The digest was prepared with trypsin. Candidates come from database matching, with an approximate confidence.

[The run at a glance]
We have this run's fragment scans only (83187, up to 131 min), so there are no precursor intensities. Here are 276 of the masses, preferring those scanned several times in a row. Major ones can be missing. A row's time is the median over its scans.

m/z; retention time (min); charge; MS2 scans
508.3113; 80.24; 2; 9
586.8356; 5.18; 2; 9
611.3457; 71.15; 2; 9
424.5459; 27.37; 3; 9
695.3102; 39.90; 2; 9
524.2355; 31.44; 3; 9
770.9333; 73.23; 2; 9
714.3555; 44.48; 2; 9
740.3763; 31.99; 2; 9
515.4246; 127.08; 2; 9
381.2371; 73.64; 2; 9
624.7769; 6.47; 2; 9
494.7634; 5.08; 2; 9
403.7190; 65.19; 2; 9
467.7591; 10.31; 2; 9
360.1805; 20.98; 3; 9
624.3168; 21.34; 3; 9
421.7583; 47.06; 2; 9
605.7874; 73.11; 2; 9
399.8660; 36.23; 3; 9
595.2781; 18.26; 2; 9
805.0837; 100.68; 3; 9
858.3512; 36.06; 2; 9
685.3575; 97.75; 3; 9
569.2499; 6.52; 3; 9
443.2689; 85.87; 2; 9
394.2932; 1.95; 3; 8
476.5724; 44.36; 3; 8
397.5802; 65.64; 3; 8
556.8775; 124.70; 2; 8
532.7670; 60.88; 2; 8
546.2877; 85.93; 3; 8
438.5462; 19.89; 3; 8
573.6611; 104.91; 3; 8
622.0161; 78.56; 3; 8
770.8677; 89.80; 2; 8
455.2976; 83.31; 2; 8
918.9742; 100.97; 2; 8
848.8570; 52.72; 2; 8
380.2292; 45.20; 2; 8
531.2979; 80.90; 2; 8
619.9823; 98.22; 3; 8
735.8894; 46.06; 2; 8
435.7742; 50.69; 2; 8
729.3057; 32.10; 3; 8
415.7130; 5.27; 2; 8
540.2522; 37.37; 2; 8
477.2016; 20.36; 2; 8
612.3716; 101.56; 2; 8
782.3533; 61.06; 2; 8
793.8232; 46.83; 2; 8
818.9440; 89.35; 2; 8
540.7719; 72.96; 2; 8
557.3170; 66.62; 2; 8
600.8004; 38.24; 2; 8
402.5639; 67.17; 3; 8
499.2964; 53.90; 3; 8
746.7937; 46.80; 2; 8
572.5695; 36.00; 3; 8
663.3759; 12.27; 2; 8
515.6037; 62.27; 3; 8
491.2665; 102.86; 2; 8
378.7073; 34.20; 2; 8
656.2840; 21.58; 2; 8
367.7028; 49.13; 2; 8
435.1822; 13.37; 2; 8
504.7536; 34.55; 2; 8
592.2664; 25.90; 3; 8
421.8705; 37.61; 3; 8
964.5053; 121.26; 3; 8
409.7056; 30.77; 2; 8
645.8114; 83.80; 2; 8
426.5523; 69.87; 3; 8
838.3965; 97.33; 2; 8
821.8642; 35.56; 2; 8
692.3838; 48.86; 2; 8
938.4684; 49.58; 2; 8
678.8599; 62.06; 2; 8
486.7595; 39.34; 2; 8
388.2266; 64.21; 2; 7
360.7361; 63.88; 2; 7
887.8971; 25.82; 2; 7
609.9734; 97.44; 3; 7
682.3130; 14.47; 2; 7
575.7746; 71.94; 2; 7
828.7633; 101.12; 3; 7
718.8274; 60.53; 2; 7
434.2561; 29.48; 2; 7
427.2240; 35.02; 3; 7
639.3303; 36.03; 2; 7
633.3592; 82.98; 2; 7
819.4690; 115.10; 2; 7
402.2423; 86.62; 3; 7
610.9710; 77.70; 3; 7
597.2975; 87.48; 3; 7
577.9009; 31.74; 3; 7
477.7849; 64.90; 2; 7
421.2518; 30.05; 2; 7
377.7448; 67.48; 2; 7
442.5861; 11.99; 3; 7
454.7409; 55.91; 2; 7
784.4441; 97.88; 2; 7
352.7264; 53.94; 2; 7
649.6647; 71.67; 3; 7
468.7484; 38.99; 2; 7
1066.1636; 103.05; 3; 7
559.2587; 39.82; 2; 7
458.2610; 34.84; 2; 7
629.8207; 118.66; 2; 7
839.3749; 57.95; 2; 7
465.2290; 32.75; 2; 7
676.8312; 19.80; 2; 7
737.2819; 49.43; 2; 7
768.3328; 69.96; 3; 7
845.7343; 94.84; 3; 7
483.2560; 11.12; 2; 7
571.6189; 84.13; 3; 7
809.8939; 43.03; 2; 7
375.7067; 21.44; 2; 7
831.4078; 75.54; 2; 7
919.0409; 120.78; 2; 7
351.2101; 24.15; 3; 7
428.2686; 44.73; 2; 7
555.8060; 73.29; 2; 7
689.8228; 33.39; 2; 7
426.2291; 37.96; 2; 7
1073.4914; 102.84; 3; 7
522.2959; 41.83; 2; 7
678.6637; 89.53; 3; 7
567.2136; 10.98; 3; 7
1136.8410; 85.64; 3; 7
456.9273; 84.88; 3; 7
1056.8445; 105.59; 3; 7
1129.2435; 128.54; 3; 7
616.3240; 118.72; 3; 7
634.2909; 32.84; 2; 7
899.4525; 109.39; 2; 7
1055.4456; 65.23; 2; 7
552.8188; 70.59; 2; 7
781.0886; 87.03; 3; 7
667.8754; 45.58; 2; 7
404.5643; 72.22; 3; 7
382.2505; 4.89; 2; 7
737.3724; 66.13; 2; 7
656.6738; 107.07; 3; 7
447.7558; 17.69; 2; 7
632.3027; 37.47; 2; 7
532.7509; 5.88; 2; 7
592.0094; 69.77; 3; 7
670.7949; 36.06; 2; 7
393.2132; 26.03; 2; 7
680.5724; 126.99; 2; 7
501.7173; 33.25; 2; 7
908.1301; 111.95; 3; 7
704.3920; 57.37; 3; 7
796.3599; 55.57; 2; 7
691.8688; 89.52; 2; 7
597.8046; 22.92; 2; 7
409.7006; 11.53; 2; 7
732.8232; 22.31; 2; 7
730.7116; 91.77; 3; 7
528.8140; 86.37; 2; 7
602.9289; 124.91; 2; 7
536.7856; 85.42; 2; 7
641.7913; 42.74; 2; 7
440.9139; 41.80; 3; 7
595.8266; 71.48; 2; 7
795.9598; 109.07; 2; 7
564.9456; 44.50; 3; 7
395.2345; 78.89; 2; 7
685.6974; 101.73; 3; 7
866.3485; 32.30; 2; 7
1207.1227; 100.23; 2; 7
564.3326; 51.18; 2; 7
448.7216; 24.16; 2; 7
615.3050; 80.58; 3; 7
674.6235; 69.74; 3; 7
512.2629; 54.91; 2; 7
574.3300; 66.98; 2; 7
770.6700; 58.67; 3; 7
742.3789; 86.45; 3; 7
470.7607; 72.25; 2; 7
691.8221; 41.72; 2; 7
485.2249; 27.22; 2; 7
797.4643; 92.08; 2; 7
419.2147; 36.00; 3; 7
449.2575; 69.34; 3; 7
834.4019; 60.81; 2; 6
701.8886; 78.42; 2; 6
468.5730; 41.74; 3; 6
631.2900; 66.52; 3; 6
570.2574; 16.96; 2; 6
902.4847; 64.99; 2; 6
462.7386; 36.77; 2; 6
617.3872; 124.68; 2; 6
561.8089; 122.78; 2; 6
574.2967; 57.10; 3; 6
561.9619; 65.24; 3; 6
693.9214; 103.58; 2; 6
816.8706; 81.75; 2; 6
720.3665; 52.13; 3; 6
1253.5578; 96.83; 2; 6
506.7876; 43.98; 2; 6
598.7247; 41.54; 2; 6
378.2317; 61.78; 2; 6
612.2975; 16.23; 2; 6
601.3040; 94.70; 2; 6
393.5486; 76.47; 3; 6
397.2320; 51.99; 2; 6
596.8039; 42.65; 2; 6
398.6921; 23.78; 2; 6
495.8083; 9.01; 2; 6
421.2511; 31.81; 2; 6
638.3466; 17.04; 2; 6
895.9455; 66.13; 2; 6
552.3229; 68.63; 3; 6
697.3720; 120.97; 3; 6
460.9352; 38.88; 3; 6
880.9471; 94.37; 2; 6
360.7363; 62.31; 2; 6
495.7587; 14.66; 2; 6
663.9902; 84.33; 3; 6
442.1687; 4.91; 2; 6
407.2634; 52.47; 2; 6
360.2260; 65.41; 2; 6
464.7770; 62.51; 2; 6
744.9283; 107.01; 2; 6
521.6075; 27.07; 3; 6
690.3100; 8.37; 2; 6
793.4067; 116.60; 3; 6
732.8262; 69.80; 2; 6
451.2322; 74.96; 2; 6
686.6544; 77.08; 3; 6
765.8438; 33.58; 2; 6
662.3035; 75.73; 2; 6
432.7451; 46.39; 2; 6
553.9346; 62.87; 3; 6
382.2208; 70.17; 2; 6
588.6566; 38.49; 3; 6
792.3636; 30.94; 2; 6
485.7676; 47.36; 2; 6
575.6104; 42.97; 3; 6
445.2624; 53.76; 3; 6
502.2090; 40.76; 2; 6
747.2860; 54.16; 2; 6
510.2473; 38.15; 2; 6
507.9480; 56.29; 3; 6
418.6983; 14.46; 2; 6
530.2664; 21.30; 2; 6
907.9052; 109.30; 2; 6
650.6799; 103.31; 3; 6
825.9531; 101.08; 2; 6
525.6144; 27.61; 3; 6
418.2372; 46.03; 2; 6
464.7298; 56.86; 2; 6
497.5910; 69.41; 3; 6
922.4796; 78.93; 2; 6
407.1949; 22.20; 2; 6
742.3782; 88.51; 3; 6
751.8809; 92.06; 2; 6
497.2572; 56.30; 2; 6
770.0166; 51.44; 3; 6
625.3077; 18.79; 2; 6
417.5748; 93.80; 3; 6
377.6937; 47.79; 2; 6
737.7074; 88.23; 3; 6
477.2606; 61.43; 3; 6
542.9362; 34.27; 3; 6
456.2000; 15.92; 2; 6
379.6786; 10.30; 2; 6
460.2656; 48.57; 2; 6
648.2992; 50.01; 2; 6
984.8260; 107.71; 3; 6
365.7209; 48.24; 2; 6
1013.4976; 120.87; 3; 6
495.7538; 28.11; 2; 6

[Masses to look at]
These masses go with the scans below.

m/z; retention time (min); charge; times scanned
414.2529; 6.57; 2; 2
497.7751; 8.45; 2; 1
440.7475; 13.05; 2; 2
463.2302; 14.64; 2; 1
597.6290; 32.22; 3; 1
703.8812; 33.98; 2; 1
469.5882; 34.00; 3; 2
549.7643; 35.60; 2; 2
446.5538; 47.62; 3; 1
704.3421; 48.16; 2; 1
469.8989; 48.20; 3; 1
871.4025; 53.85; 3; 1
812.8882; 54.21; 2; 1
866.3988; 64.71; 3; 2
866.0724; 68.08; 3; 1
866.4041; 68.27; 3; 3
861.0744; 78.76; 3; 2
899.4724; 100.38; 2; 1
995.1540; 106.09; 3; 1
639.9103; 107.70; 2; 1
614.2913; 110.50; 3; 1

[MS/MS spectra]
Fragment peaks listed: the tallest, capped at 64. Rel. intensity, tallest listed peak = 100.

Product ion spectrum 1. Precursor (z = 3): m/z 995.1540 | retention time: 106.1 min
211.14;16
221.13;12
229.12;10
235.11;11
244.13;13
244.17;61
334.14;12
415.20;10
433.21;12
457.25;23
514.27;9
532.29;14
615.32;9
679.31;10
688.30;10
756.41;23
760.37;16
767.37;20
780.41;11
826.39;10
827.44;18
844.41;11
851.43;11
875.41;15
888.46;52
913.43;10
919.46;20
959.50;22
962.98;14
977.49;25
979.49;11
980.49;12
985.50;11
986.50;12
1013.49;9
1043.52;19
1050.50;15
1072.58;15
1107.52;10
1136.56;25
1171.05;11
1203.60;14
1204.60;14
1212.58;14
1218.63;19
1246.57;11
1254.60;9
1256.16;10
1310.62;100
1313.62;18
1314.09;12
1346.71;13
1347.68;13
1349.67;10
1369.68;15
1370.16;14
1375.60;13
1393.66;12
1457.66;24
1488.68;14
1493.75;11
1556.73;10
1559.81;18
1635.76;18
Matched peaks: 244.17 -> y2 +PK, 1218.63 -> y12, 1346.71 -> y13 +K, 532.29 -> b4, 875.41 -> b7 +PMD, 1246.57 -> b11, 1375.60 -> b12 +E, 688.30 -> b12^2, 1488.68 -> b13 +L, 1635.76 -> b14 +F, 1171.05 -> b20^2, 1369.68 -> b25^2
Call: VRFEPMDANGEELFKFDSEVVGGAIPK as its M+2 isotope
Match confidence: 90%
Competing matches: none close

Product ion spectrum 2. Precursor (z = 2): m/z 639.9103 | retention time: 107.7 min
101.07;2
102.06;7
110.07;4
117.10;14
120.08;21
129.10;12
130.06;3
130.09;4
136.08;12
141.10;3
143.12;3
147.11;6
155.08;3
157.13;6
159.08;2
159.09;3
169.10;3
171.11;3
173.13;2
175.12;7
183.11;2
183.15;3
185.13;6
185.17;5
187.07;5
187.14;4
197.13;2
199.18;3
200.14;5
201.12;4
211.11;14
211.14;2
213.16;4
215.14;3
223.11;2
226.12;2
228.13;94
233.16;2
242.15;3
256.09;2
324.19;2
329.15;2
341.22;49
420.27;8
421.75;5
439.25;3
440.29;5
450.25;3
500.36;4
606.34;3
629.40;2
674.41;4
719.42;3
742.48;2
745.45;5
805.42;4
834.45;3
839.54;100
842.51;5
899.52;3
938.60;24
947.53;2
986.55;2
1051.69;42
Matched peaks: 175.12 -> y1 +R, 500.36 -> y4 +VII, 629.40 -> y5 +E, 742.48 -> y6 +L, 839.54 -> y7 +P, 420.27 -> y7^2, 938.60 -> y8 +V, 1051.69 -> y9 +I, 228.13 -> b2 +VQ, 341.22 -> b3 +I, 440.29 -> b4 +V, 211.11 -> b2-17, 324.19 -> b3-17, 200.14 -> a2, 183.15 -> int PL-28, 185.17 -> int IV-28, 197.13 -> int VP, 211.14 -> int PL, 213.16 -> int IV, 242.15 -> int QI, 439.25 -> int VPLE, 101.07 -> Imm-Q, 102.06 -> Imm-E
Call: VQIVPLEVIIR
Match confidence: 98%
Competing matches: none close
Probable co-eluting peptide: IAEYMNHLIDIGVAGFR [z=3] - 185.13 -> b2, 450.25 -> y4, 606.34 -> y6, 719.42 -> y7, 834.45 -> y8, 947.53 -> y9

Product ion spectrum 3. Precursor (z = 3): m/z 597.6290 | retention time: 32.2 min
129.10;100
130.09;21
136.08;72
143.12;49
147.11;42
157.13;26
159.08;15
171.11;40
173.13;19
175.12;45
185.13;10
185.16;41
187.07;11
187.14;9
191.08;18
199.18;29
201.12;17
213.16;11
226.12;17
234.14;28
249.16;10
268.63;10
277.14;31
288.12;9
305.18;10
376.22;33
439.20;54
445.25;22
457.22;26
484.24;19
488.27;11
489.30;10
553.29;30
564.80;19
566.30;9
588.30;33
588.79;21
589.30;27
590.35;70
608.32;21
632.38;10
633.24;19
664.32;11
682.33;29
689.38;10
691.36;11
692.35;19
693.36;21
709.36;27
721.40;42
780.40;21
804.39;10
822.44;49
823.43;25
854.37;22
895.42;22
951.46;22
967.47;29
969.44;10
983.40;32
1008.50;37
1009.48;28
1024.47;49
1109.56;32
Matched peaks: 147.11 -> y1 +K, 234.14 -> y2 +S, 305.18 -> y3 +A, 376.22 -> y4 +A, 489.30 -> y5 +I, 590.35 -> y6 +T, 721.40 -> y7 +M, 822.44 -> y8 +T, 1008.50 -> y10 +GE, 1109.56 -> y11 +T, 187.07 -> b2 +EG, 457.22 -> b4 +RN, 682.33 -> b6 +PQ, 969.44 -> b9 +TGE, 129.10 -> y1-18, 130.09 -> y1-17, 439.20 -> b4-18, 268.63 -> b5-18^2, 664.32 -> b6-18, 159.08 -> a2, 288.12 -> int TGE
Call: EGRNPQTGETMTIAASK
Match confidence: 99%
Competing matches: none close

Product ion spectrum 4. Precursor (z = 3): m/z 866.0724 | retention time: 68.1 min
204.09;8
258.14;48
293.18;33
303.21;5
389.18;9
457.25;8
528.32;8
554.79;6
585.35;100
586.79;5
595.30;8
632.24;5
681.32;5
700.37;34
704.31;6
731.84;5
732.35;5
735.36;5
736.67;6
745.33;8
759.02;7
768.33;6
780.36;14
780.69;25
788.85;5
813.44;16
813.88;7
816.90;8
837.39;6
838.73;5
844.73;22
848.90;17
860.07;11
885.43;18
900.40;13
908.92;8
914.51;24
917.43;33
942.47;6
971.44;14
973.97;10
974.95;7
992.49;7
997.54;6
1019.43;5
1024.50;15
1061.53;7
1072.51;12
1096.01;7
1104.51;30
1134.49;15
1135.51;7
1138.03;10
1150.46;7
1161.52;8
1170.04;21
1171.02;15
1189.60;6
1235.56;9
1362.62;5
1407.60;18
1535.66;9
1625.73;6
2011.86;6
Matched peaks: 303.21 -> y2 +RK, 528.32 -> y4 +PQ, 585.35 -> y5 +G, 293.18 -> y5^2, 700.37 -> y6 +D, 813.44 -> y7 +L, 914.51 -> y8 +T, 1061.53 -> y9 +M(ox), 1189.60 -> y10 +Q, 595.30 -> y10^2, 681.32 -> y12^2 +GD, 731.84 -> y13^2 +T, 1625.73 -> y14 +Y, 848.90 -> y15^2 +A, 917.43 -> y16^2 +H, 973.97 -> y17^2 +I, 1024.50 -> y18^2 +T, 1104.51 -> y19^2 +C(cam), 1170.04 -> y20^2 +M, 258.14 -> b3 +SGI, 389.18 -> b4 +M, 900.40 -> b8, 971.44 -> b9 +A, 1134.49 -> b10 +Y, 1235.56 -> b11 +T, 1407.60 -> b13 +GD, 704.31 -> b13^2, 1535.66 -> b14 +Q, 768.33 -> b14^2, 2011.86 -> b18, 997.54 -> y9-64, 586.79 -> y10-17^2, 816.90 -> y15-64^2, 885.43 -> y16-64^2, 908.92 -> y16-17^2, 1072.51 -> y19-64^2, 1096.01 -> y19-17^2, 1138.03 -> y20-64^2, 1161.52 -> y20-17^2, 632.24 -> b6-18, 745.33 -> b7-18, 844.73 -> parent-64^3, 860.07 -> parent-18^3, 732.35 -> y13^2 isotope
Call: SGIMC(cam)TIHAYTGDQM(ox)TLDGPQRK
Match confidence: 99%
Competing matches: none close

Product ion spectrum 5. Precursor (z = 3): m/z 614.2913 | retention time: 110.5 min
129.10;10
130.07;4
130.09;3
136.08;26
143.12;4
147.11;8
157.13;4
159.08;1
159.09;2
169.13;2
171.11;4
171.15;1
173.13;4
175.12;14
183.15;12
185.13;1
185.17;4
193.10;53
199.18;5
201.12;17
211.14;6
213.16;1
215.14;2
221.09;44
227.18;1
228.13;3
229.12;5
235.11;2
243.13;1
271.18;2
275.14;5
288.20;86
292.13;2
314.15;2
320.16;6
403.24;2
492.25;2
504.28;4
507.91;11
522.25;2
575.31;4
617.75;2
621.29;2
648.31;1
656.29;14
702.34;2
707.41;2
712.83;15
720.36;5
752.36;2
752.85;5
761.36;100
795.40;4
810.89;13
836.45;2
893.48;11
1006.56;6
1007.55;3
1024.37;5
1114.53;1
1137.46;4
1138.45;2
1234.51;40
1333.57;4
Matched peaks: 175.12 -> y1 +R, 288.20 -> y2 +L, 403.24 -> y3 +D, 504.28 -> y4 +T, 575.31 -> y5 +A, 795.40 -> y7 +GY, 656.29 -> y11^2, 712.83 -> y12^2 +L, 761.36 -> y13^2 +P, 507.91 -> y13^3, 810.89 -> y14^2 +V, 221.09 -> b2 +GY, 320.16 -> b3 +V, 271.18 -> y2-17, 752.36 -> y13-18^2, 752.85 -> y13-17^2, 193.10 -> a2, 173.13 -> int LS-28, 183.15 -> int PL-28, 201.12 -> int LS, 211.14 -> int PL, 229.12 -> int DL, 235.11 -> int YA, 292.13 -> int GYA, 136.08 -> Imm-Y
Call: GYVPLSEMFGYATDLR, carrying a sodium ion in place of a proton (+21.982 Da) at an undetermined site
Match confidence: 90%
Competing matches: none close

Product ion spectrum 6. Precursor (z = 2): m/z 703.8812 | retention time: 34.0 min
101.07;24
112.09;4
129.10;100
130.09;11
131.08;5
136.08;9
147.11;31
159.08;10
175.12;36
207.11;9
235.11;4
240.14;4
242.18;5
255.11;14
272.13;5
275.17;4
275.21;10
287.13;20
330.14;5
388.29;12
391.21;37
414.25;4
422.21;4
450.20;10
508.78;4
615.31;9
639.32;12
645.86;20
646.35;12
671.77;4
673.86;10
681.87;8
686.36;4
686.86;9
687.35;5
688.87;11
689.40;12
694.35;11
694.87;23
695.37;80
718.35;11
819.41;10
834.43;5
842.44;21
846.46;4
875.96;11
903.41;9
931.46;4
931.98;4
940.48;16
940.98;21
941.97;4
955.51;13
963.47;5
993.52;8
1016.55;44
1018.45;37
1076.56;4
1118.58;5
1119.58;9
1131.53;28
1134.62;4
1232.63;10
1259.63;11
Matched peaks: 175.12 -> y1 +R, 414.25 -> y4 +PAA, 689.40 -> y6 +KF, 1016.55 -> y9 +PTE, 508.78 -> y9^2, 235.11 -> b2 +SF, 391.21 -> b3 +R, 718.35 -> b6 +PTE, 846.46 -> b7 +K, 993.52 -> b8 +F, 1232.63 -> b11 +PAA, 207.11 -> a2, 694.87 -> parent-18^2, 695.37 -> parent-17^2, 240.14 -> int PAA, 112.09 -> Imm-R-17
Call: SFRPTEKFPAAR
Match confidence: 98%
Competing matches: none close
Probable co-eluting peptide: DRPIYEEDLKK [z=2] - 147.11 -> y1, 272.13 -> b2, 275.21 -> y2, 388.29 -> y3, 1018.45 -> b8, 1131.53 -> b9, 1259.63 -> b10

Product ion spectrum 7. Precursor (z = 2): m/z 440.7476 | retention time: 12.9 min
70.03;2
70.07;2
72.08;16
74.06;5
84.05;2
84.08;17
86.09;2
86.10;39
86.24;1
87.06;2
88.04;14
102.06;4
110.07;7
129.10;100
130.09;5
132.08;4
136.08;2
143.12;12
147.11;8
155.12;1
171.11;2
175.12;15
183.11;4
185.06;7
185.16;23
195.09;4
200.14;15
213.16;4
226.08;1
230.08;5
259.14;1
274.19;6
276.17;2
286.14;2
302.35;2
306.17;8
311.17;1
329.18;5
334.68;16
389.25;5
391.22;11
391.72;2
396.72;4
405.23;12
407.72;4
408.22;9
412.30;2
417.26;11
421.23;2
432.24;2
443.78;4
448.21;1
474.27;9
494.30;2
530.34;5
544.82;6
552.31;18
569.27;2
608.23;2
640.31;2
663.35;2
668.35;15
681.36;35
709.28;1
Matched peaks: 175.12 -> y1 +R, 276.17 -> y2 +T, 389.25 -> y3 +I, 552.31 -> y4 +Y, 681.36 -> y5 +E, 405.23 -> y6^2 +K, 200.14 -> b2 +AK, 329.18 -> b3 +E, 259.14 -> y2-17, 663.35 -> y5-18, 396.72 -> y6-17^2, 183.11 -> b2-17, 311.17 -> b3-18, 74.06 -> Imm-T, 84.05 -> Imm-E-18, 84.08 -> Imm-K-17, 86.10 -> Imm-L/I, 102.06 -> Imm-E, 136.08 -> Imm-Y
Call: AKEYITR
Match confidence: 95%
Competing matches: none close

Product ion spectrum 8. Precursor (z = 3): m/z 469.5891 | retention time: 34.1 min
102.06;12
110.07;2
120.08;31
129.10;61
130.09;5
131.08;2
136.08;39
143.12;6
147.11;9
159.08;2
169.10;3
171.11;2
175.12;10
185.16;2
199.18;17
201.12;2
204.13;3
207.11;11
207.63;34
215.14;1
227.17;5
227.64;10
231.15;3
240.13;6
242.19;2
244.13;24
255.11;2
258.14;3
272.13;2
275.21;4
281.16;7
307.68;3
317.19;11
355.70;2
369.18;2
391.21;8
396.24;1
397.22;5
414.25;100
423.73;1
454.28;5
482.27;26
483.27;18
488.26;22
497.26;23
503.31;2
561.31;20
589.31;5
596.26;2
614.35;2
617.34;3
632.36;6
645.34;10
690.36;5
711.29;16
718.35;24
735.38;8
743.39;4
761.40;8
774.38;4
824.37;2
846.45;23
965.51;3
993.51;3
Same neutral mass as scan 6, in a different charge state and at about the same time. The peaks in common include that scan's b3, b6, b7, b8, y1 and y4.
Matched peaks: 175.12 -> y1 +R, 317.19 -> y3 +AA, 414.25 -> y4 +P, 207.63 -> y4^2, 561.31 -> y5 +F, 281.16 -> y5^2, 391.21 -> b3 +SFR, 589.31 -> b5 +PT, 718.35 -> b6 +E, 846.45 -> b7 +K, 423.73 -> b7^2, 993.51 -> b8 +F, 497.26 -> b8^2, 396.24 -> y4-18, 397.22 -> y4-17, 207.11 -> a2, 690.36 -> a6, 169.10 -> int PA, 240.13 -> int PAA, 258.14 -> int EK, 102.06 -> Imm-E, 120.08 -> Imm-F
Call: SFRPTEKFPAAR
Match confidence: 99%
Competing matches: none close
Probable co-eluting peptide: DRPIYEEDLKK [z=3] - 147.11 -> y1, 272.13 -> b2, 275.21 -> y2, 369.18 -> b3, 482.27 -> b4, 632.36 -> y5, 645.34 -> b5, 761.40 -> y6, 774.38 -> b6

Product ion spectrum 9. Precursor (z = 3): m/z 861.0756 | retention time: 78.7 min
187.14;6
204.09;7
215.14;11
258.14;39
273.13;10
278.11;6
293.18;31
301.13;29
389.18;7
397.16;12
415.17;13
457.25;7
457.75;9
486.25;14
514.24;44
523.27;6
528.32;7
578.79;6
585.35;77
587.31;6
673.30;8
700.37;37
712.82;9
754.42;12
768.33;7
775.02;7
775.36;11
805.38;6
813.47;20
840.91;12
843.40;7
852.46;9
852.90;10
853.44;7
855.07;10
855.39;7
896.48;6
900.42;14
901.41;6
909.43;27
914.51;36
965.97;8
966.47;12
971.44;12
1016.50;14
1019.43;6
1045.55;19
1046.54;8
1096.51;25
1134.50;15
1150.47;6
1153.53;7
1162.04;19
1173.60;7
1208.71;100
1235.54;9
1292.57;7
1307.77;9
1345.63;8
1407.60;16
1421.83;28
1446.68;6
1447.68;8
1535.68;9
Matched peaks: 528.32 -> y4, 585.35 -> y5 +G, 293.18 -> y5^2, 700.37 -> y6 +D, 813.47 -> y7 +L, 914.51 -> y8 +T, 457.75 -> y8^2, 1045.55 -> y9 +M, 523.27 -> y9^2, 1173.60 -> y10 +Q, 587.31 -> y10^2, 1345.63 -> y12 +GD, 1446.68 -> y13 +T, 805.38 -> y14^2 +Y, 840.91 -> y15^2 +A, 909.43 -> y16^2 +H, 965.97 -> y17^2 +I, 1016.50 -> y18^2 +T, 1096.51 -> y19^2 +C(cam), 1162.04 -> y20^2 +M, 775.02 -> y20^3, 258.14 -> b3 +SGI, 389.18 -> b4 +M, 900.42 -> b8, 971.44 -> b9 +A, 1134.50 -> b10 +Y, 1235.54 -> b11 +T, 1292.57 -> b12 +G, 1407.60 -> b13 +D, 1535.68 -> b14 +Q, 768.33 -> b14^2, 896.48 -> y8-18, 578.79 -> y10-17^2, 1153.53 -> y20-17^2, 855.07 -> parent-17^3, 187.14 -> int TI-28, 215.14 -> int TI, 775.36 -> y20^3 isotope, 966.47 -> y17^2 isotope, 1447.68 -> y13 isotope
Call: SGIMC(cam)TIHAYTGDQMTLDGPQRK as its M+1 isotope
Match confidence: 99%
Competing matches: none close

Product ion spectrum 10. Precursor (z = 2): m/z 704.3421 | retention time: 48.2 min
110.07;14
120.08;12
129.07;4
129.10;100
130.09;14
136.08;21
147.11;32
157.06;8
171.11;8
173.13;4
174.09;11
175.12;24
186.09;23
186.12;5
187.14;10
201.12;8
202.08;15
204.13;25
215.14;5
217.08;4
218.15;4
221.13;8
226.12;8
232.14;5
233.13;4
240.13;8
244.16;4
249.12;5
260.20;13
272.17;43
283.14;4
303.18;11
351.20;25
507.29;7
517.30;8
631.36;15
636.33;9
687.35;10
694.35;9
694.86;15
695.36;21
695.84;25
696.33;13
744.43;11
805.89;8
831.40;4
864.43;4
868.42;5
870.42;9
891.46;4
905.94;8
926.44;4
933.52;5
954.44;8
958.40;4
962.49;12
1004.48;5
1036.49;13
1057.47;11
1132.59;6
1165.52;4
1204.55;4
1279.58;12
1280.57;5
Matched peaks: 147.11 -> y1 +K, 204.13 -> y2 +G, 351.20 -> y3 +F, 507.29 -> y5 +GV, 636.33 -> y6 +E, 864.43 -> y8 +EV, 1036.49 -> y10 +GD, 1165.52 -> y11 +E, 1279.58 -> y12 +N, 958.40 -> b9, 1057.47 -> b10 +V, 1204.55 -> b11 +F, 129.10 -> y1-18, 130.09 -> y1-17, 186.12 -> y2-18, 226.12 -> b2-17, 695.84 -> parent-17^2, 120.08 -> Imm-F
Call: KNEGDEVEGVFGK
Match confidence: 99%
Competing matches: none close

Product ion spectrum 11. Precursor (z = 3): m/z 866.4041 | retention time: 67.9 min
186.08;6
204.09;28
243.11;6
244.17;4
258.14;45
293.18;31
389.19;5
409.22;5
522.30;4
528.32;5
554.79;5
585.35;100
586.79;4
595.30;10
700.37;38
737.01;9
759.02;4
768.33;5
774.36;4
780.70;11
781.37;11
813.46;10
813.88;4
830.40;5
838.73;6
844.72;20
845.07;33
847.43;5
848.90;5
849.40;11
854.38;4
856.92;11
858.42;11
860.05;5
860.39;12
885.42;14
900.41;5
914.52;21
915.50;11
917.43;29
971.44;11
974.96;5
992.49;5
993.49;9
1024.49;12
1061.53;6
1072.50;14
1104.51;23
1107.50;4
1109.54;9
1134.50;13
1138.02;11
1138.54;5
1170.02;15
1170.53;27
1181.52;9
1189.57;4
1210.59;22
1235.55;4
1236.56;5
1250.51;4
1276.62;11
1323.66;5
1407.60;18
Matched peaks: 528.32 -> y4, 585.35 -> y5 +G, 293.18 -> y5^2, 700.37 -> y6 +D, 813.46 -> y7 +L, 1061.53 -> y9 +M(ox)T, 595.30 -> y10^2 +Q, 848.90 -> y15^2, 917.43 -> y16^2 +H, 1024.49 -> y18^2 +TI, 1104.51 -> y19^2 +C(cam), 1170.02 -> y20^2 +M, 258.14 -> b3 +SGI, 389.19 -> b4 +M, 900.41 -> b8, 971.44 -> b9 +A, 1134.50 -> b10 +Y, 1235.55 -> b11 +T, 1407.60 -> b13 +GD, 768.33 -> b14^2 +Q, 586.79 -> y10-17^2, 992.49 -> y18-64^2, 1072.50 -> y19-64^2, 860.39 -> parent-17^3, 849.40 -> y15^2 isotope, 1170.53 -> y20^2 isotope, 1236.56 -> b11 isotope
Call: SGIMC(cam)TIHAYTGDQM(ox)TLDGPQRK as its M+1 isotope
Match confidence: 99%
Competing matches: none close

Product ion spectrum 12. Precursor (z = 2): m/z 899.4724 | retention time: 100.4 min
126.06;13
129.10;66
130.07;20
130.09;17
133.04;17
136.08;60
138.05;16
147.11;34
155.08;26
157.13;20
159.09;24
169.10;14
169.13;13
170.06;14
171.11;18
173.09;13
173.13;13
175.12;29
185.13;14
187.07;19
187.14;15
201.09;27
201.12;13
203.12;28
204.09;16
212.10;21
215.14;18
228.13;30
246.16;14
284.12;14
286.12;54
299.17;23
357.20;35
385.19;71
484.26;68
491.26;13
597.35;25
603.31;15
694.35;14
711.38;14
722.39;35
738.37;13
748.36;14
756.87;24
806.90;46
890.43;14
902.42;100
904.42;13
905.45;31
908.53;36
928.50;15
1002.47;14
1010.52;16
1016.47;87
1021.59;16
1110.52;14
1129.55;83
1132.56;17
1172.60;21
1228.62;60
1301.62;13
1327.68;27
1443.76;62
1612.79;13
Matched peaks: 175.12 -> y1 +R, 246.16 -> y2 +A, 603.31 -> y5 +DIE, 902.42 -> y8 +PSD, 1016.47 -> y9 +N, 1129.55 -> y10 +I, 1228.62 -> y11 +V, 1327.68 -> y12 +V, 1612.79 -> y15 +PGM, 806.90 -> y15^2, 185.13 -> b2 +AI, 157.13 -> a2, 286.12 -> int PGM, 385.19 -> int PGMV, 484.26 -> int PGMVV
Call: AIPGMVVINPSDDIEAR as its M+1 isotope
Match confidence: 99%
Competing matches: none close

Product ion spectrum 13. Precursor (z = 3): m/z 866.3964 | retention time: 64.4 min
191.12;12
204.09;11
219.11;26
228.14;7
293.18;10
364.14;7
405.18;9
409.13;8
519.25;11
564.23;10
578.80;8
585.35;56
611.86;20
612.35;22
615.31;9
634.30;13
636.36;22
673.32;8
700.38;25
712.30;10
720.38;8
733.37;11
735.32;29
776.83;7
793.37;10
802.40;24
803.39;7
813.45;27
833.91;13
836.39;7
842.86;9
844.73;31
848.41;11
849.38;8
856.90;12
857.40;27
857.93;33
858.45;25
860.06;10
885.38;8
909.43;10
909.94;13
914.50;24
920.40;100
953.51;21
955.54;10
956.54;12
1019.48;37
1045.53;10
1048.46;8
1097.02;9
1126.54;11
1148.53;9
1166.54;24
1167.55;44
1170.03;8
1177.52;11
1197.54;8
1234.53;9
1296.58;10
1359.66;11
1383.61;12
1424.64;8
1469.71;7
Matched peaks: 585.35 -> y5, 293.18 -> y5^2, 700.38 -> y6 +D, 813.45 -> y7 +L, 914.50 -> y8 +T, 1045.53 -> y9 +M, 673.32 -> y12^2 +GDQ, 909.43 -> y16^2, 1170.03 -> y20^2, 405.18 -> b4, 712.30 -> b13^2, 578.80 -> y10-17^2, 844.73 -> parent-64^3, 860.06 -> parent-18^3, 909.94 -> y16^2 isotope
Call: SGIM(ox)C(cam)TIHAYTGDQMTLDGPQRK as its M+1 isotope
Match confidence: 45%
Competing matches: SGIM(ox)C(cam)TIHAYTGDQ(deam)MTLDGPQRK [30%]
A deamidated peptide is hard to tell from a heavier isotope of the unmodified one.

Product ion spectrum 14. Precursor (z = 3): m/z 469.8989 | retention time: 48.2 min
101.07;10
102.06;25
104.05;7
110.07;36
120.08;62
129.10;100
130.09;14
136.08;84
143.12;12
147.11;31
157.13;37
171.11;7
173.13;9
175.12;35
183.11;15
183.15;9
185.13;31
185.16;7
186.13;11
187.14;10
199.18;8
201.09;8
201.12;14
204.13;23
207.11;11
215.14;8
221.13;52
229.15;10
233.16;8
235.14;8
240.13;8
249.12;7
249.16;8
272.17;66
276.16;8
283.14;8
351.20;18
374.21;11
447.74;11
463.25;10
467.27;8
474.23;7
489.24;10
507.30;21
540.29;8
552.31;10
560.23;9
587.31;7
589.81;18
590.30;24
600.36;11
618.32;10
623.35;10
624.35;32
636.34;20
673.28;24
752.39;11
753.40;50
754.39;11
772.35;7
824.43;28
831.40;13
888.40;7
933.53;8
The same neutral mass as scan 10, at another charge and at about the same time. The peaks in common include that scan's y1, y2, y3, y5 and y6.
Matched peaks: 147.11 -> y1 +K, 204.13 -> y2 +G, 351.20 -> y3 +F, 507.30 -> y5 +GV, 636.34 -> y6 +E, 673.28 -> b6, 772.35 -> b7 +V, 129.10 -> y1-18, 130.09 -> y1-17, 618.32 -> y6-18, 102.06 -> Imm-E, 120.08 -> Imm-F
Call: KNEGDEVEGVFGK
Match confidence: 99%
Competing matches: none close

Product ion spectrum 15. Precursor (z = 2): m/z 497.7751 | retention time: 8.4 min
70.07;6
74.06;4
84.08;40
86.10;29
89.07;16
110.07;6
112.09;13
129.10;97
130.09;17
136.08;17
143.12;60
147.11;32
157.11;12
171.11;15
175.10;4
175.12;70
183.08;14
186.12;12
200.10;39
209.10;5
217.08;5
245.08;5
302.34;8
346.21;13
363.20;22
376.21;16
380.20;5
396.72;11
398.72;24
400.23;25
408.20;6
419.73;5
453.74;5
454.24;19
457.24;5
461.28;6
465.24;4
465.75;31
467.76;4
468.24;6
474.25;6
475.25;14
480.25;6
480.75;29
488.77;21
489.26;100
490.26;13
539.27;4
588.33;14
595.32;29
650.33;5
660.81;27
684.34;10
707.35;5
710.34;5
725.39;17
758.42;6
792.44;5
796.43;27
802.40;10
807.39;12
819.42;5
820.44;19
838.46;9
Matched peaks: 175.12 -> y1 +R, 595.32 -> y5, 710.34 -> y6 +D, 419.73 -> y7^2 +K, 400.23 -> b3 +RKD, 707.35 -> b6 +GSY, 820.44 -> b7 +I, 157.11 -> y1-18, 792.44 -> a7, 488.77 -> parent-18^2, 489.26 -> parent-17^2, 84.08 -> Imm-K-17, 86.10 -> Imm-L/I, 112.09 -> Imm-R-17, 136.08 -> Imm-Y
Call: RKDGSYIR
Match confidence: 80%
Competing matches: none close

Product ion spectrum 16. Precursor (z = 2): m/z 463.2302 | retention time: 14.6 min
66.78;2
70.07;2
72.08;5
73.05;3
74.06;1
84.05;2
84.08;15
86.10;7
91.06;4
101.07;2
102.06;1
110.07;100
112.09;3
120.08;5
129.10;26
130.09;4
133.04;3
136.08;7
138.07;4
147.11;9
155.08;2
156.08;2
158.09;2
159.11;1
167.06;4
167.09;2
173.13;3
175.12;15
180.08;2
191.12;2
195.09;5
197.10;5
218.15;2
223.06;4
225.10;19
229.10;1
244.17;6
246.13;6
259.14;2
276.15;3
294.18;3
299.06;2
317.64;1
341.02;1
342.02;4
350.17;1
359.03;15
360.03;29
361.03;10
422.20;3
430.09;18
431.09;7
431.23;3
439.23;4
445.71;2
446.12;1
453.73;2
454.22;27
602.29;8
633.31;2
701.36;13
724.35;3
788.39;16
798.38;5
Matched peaks: 147.11 -> y1 +K, 244.17 -> y2 +P, 701.36 -> y6, 788.39 -> y7 +S, 225.10 -> b2 +HS, 129.10 -> y1-18, 130.09 -> y1-17, 197.10 -> a2, 454.22 -> parent-18^2, 70.07 -> Imm-P, 84.08 -> Imm-K-17, 110.07 -> Imm-H
Call: HSPWSSPK
Match confidence: 35%
Competing matches: none close

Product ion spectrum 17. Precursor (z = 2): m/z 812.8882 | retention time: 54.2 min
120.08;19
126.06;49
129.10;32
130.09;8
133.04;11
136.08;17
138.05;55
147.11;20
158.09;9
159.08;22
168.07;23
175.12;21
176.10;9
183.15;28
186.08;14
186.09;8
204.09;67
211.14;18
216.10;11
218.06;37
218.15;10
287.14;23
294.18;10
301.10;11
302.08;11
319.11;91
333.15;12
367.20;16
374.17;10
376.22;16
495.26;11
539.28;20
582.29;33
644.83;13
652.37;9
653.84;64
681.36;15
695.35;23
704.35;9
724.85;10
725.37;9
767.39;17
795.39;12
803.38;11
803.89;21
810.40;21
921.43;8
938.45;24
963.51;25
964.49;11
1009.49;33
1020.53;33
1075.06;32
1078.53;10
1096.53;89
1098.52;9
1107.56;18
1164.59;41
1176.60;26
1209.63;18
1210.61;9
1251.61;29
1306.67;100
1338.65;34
Matched peaks: 147.11 -> y1 +K, 367.20 -> y3 +GY, 495.26 -> y4 +Q, 582.29 -> y5 +S, 681.36 -> y6 +V, 810.40 -> y7 +E, 938.45 -> y8 +Q, 1009.49 -> y9 +A, 1096.53 -> y10 +S, 1306.67 -> y12 +PL, 653.84 -> y12^2, 704.35 -> y13^2 +T, 218.06 -> b2 +C(cam)G, 319.11 -> b3 +T, 129.10 -> y1-18, 130.09 -> y1-17, 921.43 -> y8-17, 1078.53 -> y10-18, 644.83 -> y12-18^2, 695.35 -> y13-18^2, 301.10 -> b3-18, 133.04 -> a1, 803.89 -> parent-18^2, 159.08 -> int GT, 183.15 -> int PL-28, 211.14 -> int PL, 216.10 -> int SQ, 287.14 -> int SAQ, 136.08 -> Imm-Y
Call: C(cam)GTPLSAQEVSQGYK
Match confidence: 99%
Competing matches: none close

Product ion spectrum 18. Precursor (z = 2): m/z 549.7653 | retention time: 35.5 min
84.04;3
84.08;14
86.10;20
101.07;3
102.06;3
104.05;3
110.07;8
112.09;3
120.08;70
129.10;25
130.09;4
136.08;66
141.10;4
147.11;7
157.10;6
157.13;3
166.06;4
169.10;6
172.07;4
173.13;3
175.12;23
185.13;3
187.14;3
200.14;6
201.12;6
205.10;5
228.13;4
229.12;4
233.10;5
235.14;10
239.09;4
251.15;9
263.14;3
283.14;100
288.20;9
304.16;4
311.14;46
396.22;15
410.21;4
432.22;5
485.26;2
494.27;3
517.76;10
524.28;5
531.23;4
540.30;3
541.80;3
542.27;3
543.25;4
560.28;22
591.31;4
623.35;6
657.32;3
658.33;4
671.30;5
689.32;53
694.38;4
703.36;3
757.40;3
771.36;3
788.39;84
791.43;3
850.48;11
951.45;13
Matched peaks: 175.12 -> y1 +R, 304.16 -> y2 +E, 432.22 -> y3 +Q, 560.28 -> y4 +Q, 689.32 -> y5 +E, 788.39 -> y6 +V, 951.45 -> y7 +Y, 311.14 -> b2 +FY, 410.21 -> b3 +V, 542.27 -> y4-18, 543.25 -> y4-17, 671.30 -> y5-18, 771.36 -> y6-17, 283.14 -> a2, 201.12 -> int VE-28, 229.12 -> int VE, 235.14 -> int YV-28, 263.14 -> int YV, 84.04 -> Imm-E-18, 101.07 -> Imm-Q, 102.06 -> Imm-E, 112.09 -> Imm-R-17, 120.08 -> Imm-F, 136.08 -> Imm-Y
Call: FYVEQQER
Match confidence: 99%
Competing matches: none close

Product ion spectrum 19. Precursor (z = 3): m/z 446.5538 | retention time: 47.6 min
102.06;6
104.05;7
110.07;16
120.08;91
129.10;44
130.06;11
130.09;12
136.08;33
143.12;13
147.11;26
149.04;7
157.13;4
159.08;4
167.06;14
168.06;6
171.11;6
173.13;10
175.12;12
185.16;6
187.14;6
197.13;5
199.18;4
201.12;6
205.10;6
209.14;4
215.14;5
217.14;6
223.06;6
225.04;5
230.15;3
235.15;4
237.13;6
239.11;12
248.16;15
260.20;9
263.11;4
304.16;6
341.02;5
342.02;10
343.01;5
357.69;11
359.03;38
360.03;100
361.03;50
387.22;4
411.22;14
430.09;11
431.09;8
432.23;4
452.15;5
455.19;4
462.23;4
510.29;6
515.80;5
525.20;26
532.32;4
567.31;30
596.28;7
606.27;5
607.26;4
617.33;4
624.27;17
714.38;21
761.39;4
Matched peaks: 147.11 -> y1 +K, 248.16 -> y2 +T, 411.22 -> y3 +Y, 510.29 -> y4 +V, 567.31 -> y5 +G, 714.38 -> y6 +F, 357.69 -> y6^2, 239.11 -> b2 +TH, 525.20 -> b5 +NDG, 263.11 -> b5^2, 624.27 -> b6 +V, 596.28 -> b11^2, 129.10 -> y1-18, 130.09 -> y1-17, 230.15 -> y2-18, 205.10 -> int FG, 304.16 -> int GVF, 110.07 -> Imm-H, 120.08 -> Imm-F, 136.08 -> Imm-Y
Call: THNDGVFGVYTK
Match confidence: 99%
Competing matches: none close

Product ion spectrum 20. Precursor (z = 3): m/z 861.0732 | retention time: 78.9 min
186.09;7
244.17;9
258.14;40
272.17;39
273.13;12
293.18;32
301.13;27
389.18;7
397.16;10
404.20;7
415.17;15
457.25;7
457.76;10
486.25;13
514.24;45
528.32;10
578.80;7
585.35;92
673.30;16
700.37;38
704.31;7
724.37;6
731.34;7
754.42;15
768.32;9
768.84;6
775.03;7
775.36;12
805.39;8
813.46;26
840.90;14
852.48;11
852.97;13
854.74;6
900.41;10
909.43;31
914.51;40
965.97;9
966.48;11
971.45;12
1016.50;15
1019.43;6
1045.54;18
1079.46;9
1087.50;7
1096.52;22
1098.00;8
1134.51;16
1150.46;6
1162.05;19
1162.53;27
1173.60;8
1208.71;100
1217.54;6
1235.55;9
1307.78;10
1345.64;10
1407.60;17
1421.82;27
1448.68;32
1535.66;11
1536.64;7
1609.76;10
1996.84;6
Matched peaks: 528.32 -> y4, 585.35 -> y5 +G, 293.18 -> y5^2, 700.37 -> y6 +D, 813.46 -> y7 +L, 914.51 -> y8 +T, 457.76 -> y8^2, 1045.54 -> y9 +M, 1173.60 -> y10 +Q, 1345.64 -> y12 +GD, 1609.76 -> y14 +YT, 805.39 -> y14^2, 840.90 -> y15^2 +A, 909.43 -> y16^2 +H, 965.97 -> y17^2 +I, 1016.50 -> y18^2 +T, 1096.52 -> y19^2 +C(cam), 1162.05 -> y20^2 +M, 775.03 -> y20^3, 258.14 -> b3 +SGI, 389.18 -> b4 +M, 900.41 -> b8, 971.45 -> b9 +A, 1134.51 -> b10 +Y, 1235.55 -> b11 +T, 1407.60 -> b13 +GD, 704.31 -> b13^2, 1535.66 -> b14 +Q, 1217.54 -> b22^2, 1087.50 -> y19-18^2, 854.74 -> parent-18^3, 775.36 -> y20^3 isotope, 966.48 -> y17^2 isotope
Call: SGIMC(cam)TIHAYTGDQMTLDGPQRK as its M+1 isotope
Match confidence: 99%
Competing matches: none close

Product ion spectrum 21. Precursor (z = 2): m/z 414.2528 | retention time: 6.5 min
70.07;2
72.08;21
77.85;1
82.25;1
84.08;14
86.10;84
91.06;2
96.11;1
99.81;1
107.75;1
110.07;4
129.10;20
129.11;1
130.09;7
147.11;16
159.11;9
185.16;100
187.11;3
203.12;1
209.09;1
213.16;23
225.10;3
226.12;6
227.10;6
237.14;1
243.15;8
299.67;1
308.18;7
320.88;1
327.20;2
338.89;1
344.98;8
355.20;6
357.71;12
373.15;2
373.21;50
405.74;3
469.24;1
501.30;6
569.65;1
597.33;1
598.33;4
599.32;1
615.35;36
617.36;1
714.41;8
Matched peaks: 147.11 -> y1 +K, 373.21 -> y3 +PE, 501.30 -> y4 +K, 615.35 -> y5 +N, 308.18 -> y5^2, 714.41 -> y6 +V, 357.71 -> y6^2, 213.16 -> b2 +LV, 327.20 -> b3 +N, 129.10 -> y1-18, 130.09 -> y1-17, 355.20 -> y3-18, 597.33 -> y5-18, 185.16 -> a2, 405.74 -> parent-17^2, 227.10 -> int PE, 243.15 -> int NK, 469.24 -> int NKPE, 70.07 -> Imm-P, 72.08 -> Imm-V, 84.08 -> Imm-K-17, 86.10 -> Imm-L/I
Call: LVNKPEK
Match confidence: 75%
Competing matches: none close

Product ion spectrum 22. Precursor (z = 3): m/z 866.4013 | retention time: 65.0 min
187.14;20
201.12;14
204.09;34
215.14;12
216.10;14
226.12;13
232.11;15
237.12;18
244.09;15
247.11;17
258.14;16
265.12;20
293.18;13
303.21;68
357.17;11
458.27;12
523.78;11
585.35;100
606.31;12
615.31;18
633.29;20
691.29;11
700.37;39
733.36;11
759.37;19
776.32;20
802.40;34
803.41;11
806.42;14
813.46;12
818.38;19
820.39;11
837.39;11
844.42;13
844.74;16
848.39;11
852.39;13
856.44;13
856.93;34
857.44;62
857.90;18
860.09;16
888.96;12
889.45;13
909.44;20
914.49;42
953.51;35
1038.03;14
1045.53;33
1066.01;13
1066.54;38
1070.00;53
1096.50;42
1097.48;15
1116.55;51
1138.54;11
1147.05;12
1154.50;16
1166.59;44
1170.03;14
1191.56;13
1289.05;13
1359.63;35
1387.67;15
Matched peaks: 303.21 -> y2 +RK, 585.35 -> y5 +GPQ, 293.18 -> y5^2, 700.37 -> y6 +D, 813.46 -> y7 +L, 914.49 -> y8 +T, 1045.53 -> y9 +M, 909.44 -> y16^2, 1096.50 -> y19^2 +C(cam)TI, 1170.03 -> y20^2 +M(ox), 258.14 -> b3 +SGI, 776.32 -> b14^2, 844.74 -> parent-64^3
Call: SGIM(ox)C(cam)TIHAYTGDQMTLDGPQRK as its M+1 isotope
Match confidence: 90%
Competing matches: none close

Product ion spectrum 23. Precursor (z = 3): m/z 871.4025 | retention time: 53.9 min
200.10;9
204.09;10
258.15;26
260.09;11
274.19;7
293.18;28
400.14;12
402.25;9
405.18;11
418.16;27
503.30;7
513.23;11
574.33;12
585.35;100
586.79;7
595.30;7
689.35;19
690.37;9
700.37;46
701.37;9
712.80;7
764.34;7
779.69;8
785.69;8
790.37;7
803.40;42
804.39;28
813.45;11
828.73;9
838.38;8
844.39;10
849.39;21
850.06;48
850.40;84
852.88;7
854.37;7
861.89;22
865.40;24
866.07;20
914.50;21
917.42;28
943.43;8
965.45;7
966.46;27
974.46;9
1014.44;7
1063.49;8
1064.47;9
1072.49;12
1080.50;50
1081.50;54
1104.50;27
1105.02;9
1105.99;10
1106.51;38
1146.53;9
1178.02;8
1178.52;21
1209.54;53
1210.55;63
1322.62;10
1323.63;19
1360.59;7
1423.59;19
Compared with scan 4, the neutral mass is about 15.99 Da heavier. Recurring here: that scan's y5, y5^2, y6, y7, y8, y10^2, y16^2 and y19^2. Moved by the same mass, divided by the ion's charge: scan 4's b4 to 405.18, b13 to 1423.59, y20^2 to 1178.02.
Matched peaks: 585.35 -> y5, 293.18 -> y5^2, 700.37 -> y6 +D, 813.45 -> y7 +L, 914.50 -> y8 +T, 595.30 -> y10^2 +QM(ox), 917.42 -> y16^2, 1104.50 -> y19^2 +C(cam)TI, 1178.02 -> y20^2 +M(ox), 785.69 -> y20^3, 258.15 -> b3 +SGI, 405.18 -> b4 +M(ox), 1423.59 -> b13, 1014.44 -> b18^2, 586.79 -> y10-17^2, 804.39 -> y14-18^2, 965.45 -> y17-17^2, 865.40 -> parent-18^3, 1178.52 -> y20^2 isotope
Call: SGIM(ox)C(cam)TIHAYTGDQM(ox)TLDGPQRK
Match confidence: 90%
Competing matches: none close
Probable co-eluting peptide: TGSGDIENYNDATQVR [z=2] - 274.19 -> y2, 402.25 -> y3, 418.16 -> b5, 574.33 -> y5, 689.35 -> y6, 803.40 -> y7, 966.46 -> y8, 1080.50 -> y9, 1209.54 -> y10

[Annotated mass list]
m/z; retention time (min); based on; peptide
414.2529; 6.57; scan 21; LVNKPEK (uncertain)
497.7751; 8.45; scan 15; RKDGSYIR (uncertain)
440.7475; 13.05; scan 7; AKEYITR
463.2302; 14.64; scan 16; HSPWSSPK (only a guess)
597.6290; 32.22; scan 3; EGRNPQTGETMTIAASK
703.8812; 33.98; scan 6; SFRPTEKFPAAR
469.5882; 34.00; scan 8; SFRPTEKFPAAR
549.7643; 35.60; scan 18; FYVEQQER
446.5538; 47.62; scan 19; THNDGVFGVYTK
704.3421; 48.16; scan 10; KNEGDEVEGVFGK
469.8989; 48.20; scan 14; KNEGDEVEGVFGK
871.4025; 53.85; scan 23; SGIM(ox)C(cam)TIHAYTGDQM(ox)TLDGPQRK
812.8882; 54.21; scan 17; C(cam)GTPLSAQEVSQGYK
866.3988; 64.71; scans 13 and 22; SGIM(ox)C(cam)TIHAYTGDQMTLDGPQRK as its M+1 isotope
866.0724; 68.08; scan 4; SGIMC(cam)TIHAYTGDQM(ox)TLDGPQRK
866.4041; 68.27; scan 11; SGIMC(cam)TIHAYTGDQM(ox)TLDGPQRK as its M+1 isotope
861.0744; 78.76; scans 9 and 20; SGIMC(cam)TIHAYTGDQMTLDGPQRK as its M+1 isotope
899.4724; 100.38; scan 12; AIPGMVVINPSDDIEAR as its M+1 isotope
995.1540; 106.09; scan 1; VRFEPMDANGEELFKFDSEVVGGAIPK as its M+2 isotope
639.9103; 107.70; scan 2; VQIVPLEVIIR
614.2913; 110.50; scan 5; GYVPLSEMFGYATDLR and a sodium ion in place of a proton (+21.982 Da), position not fixed by the fragments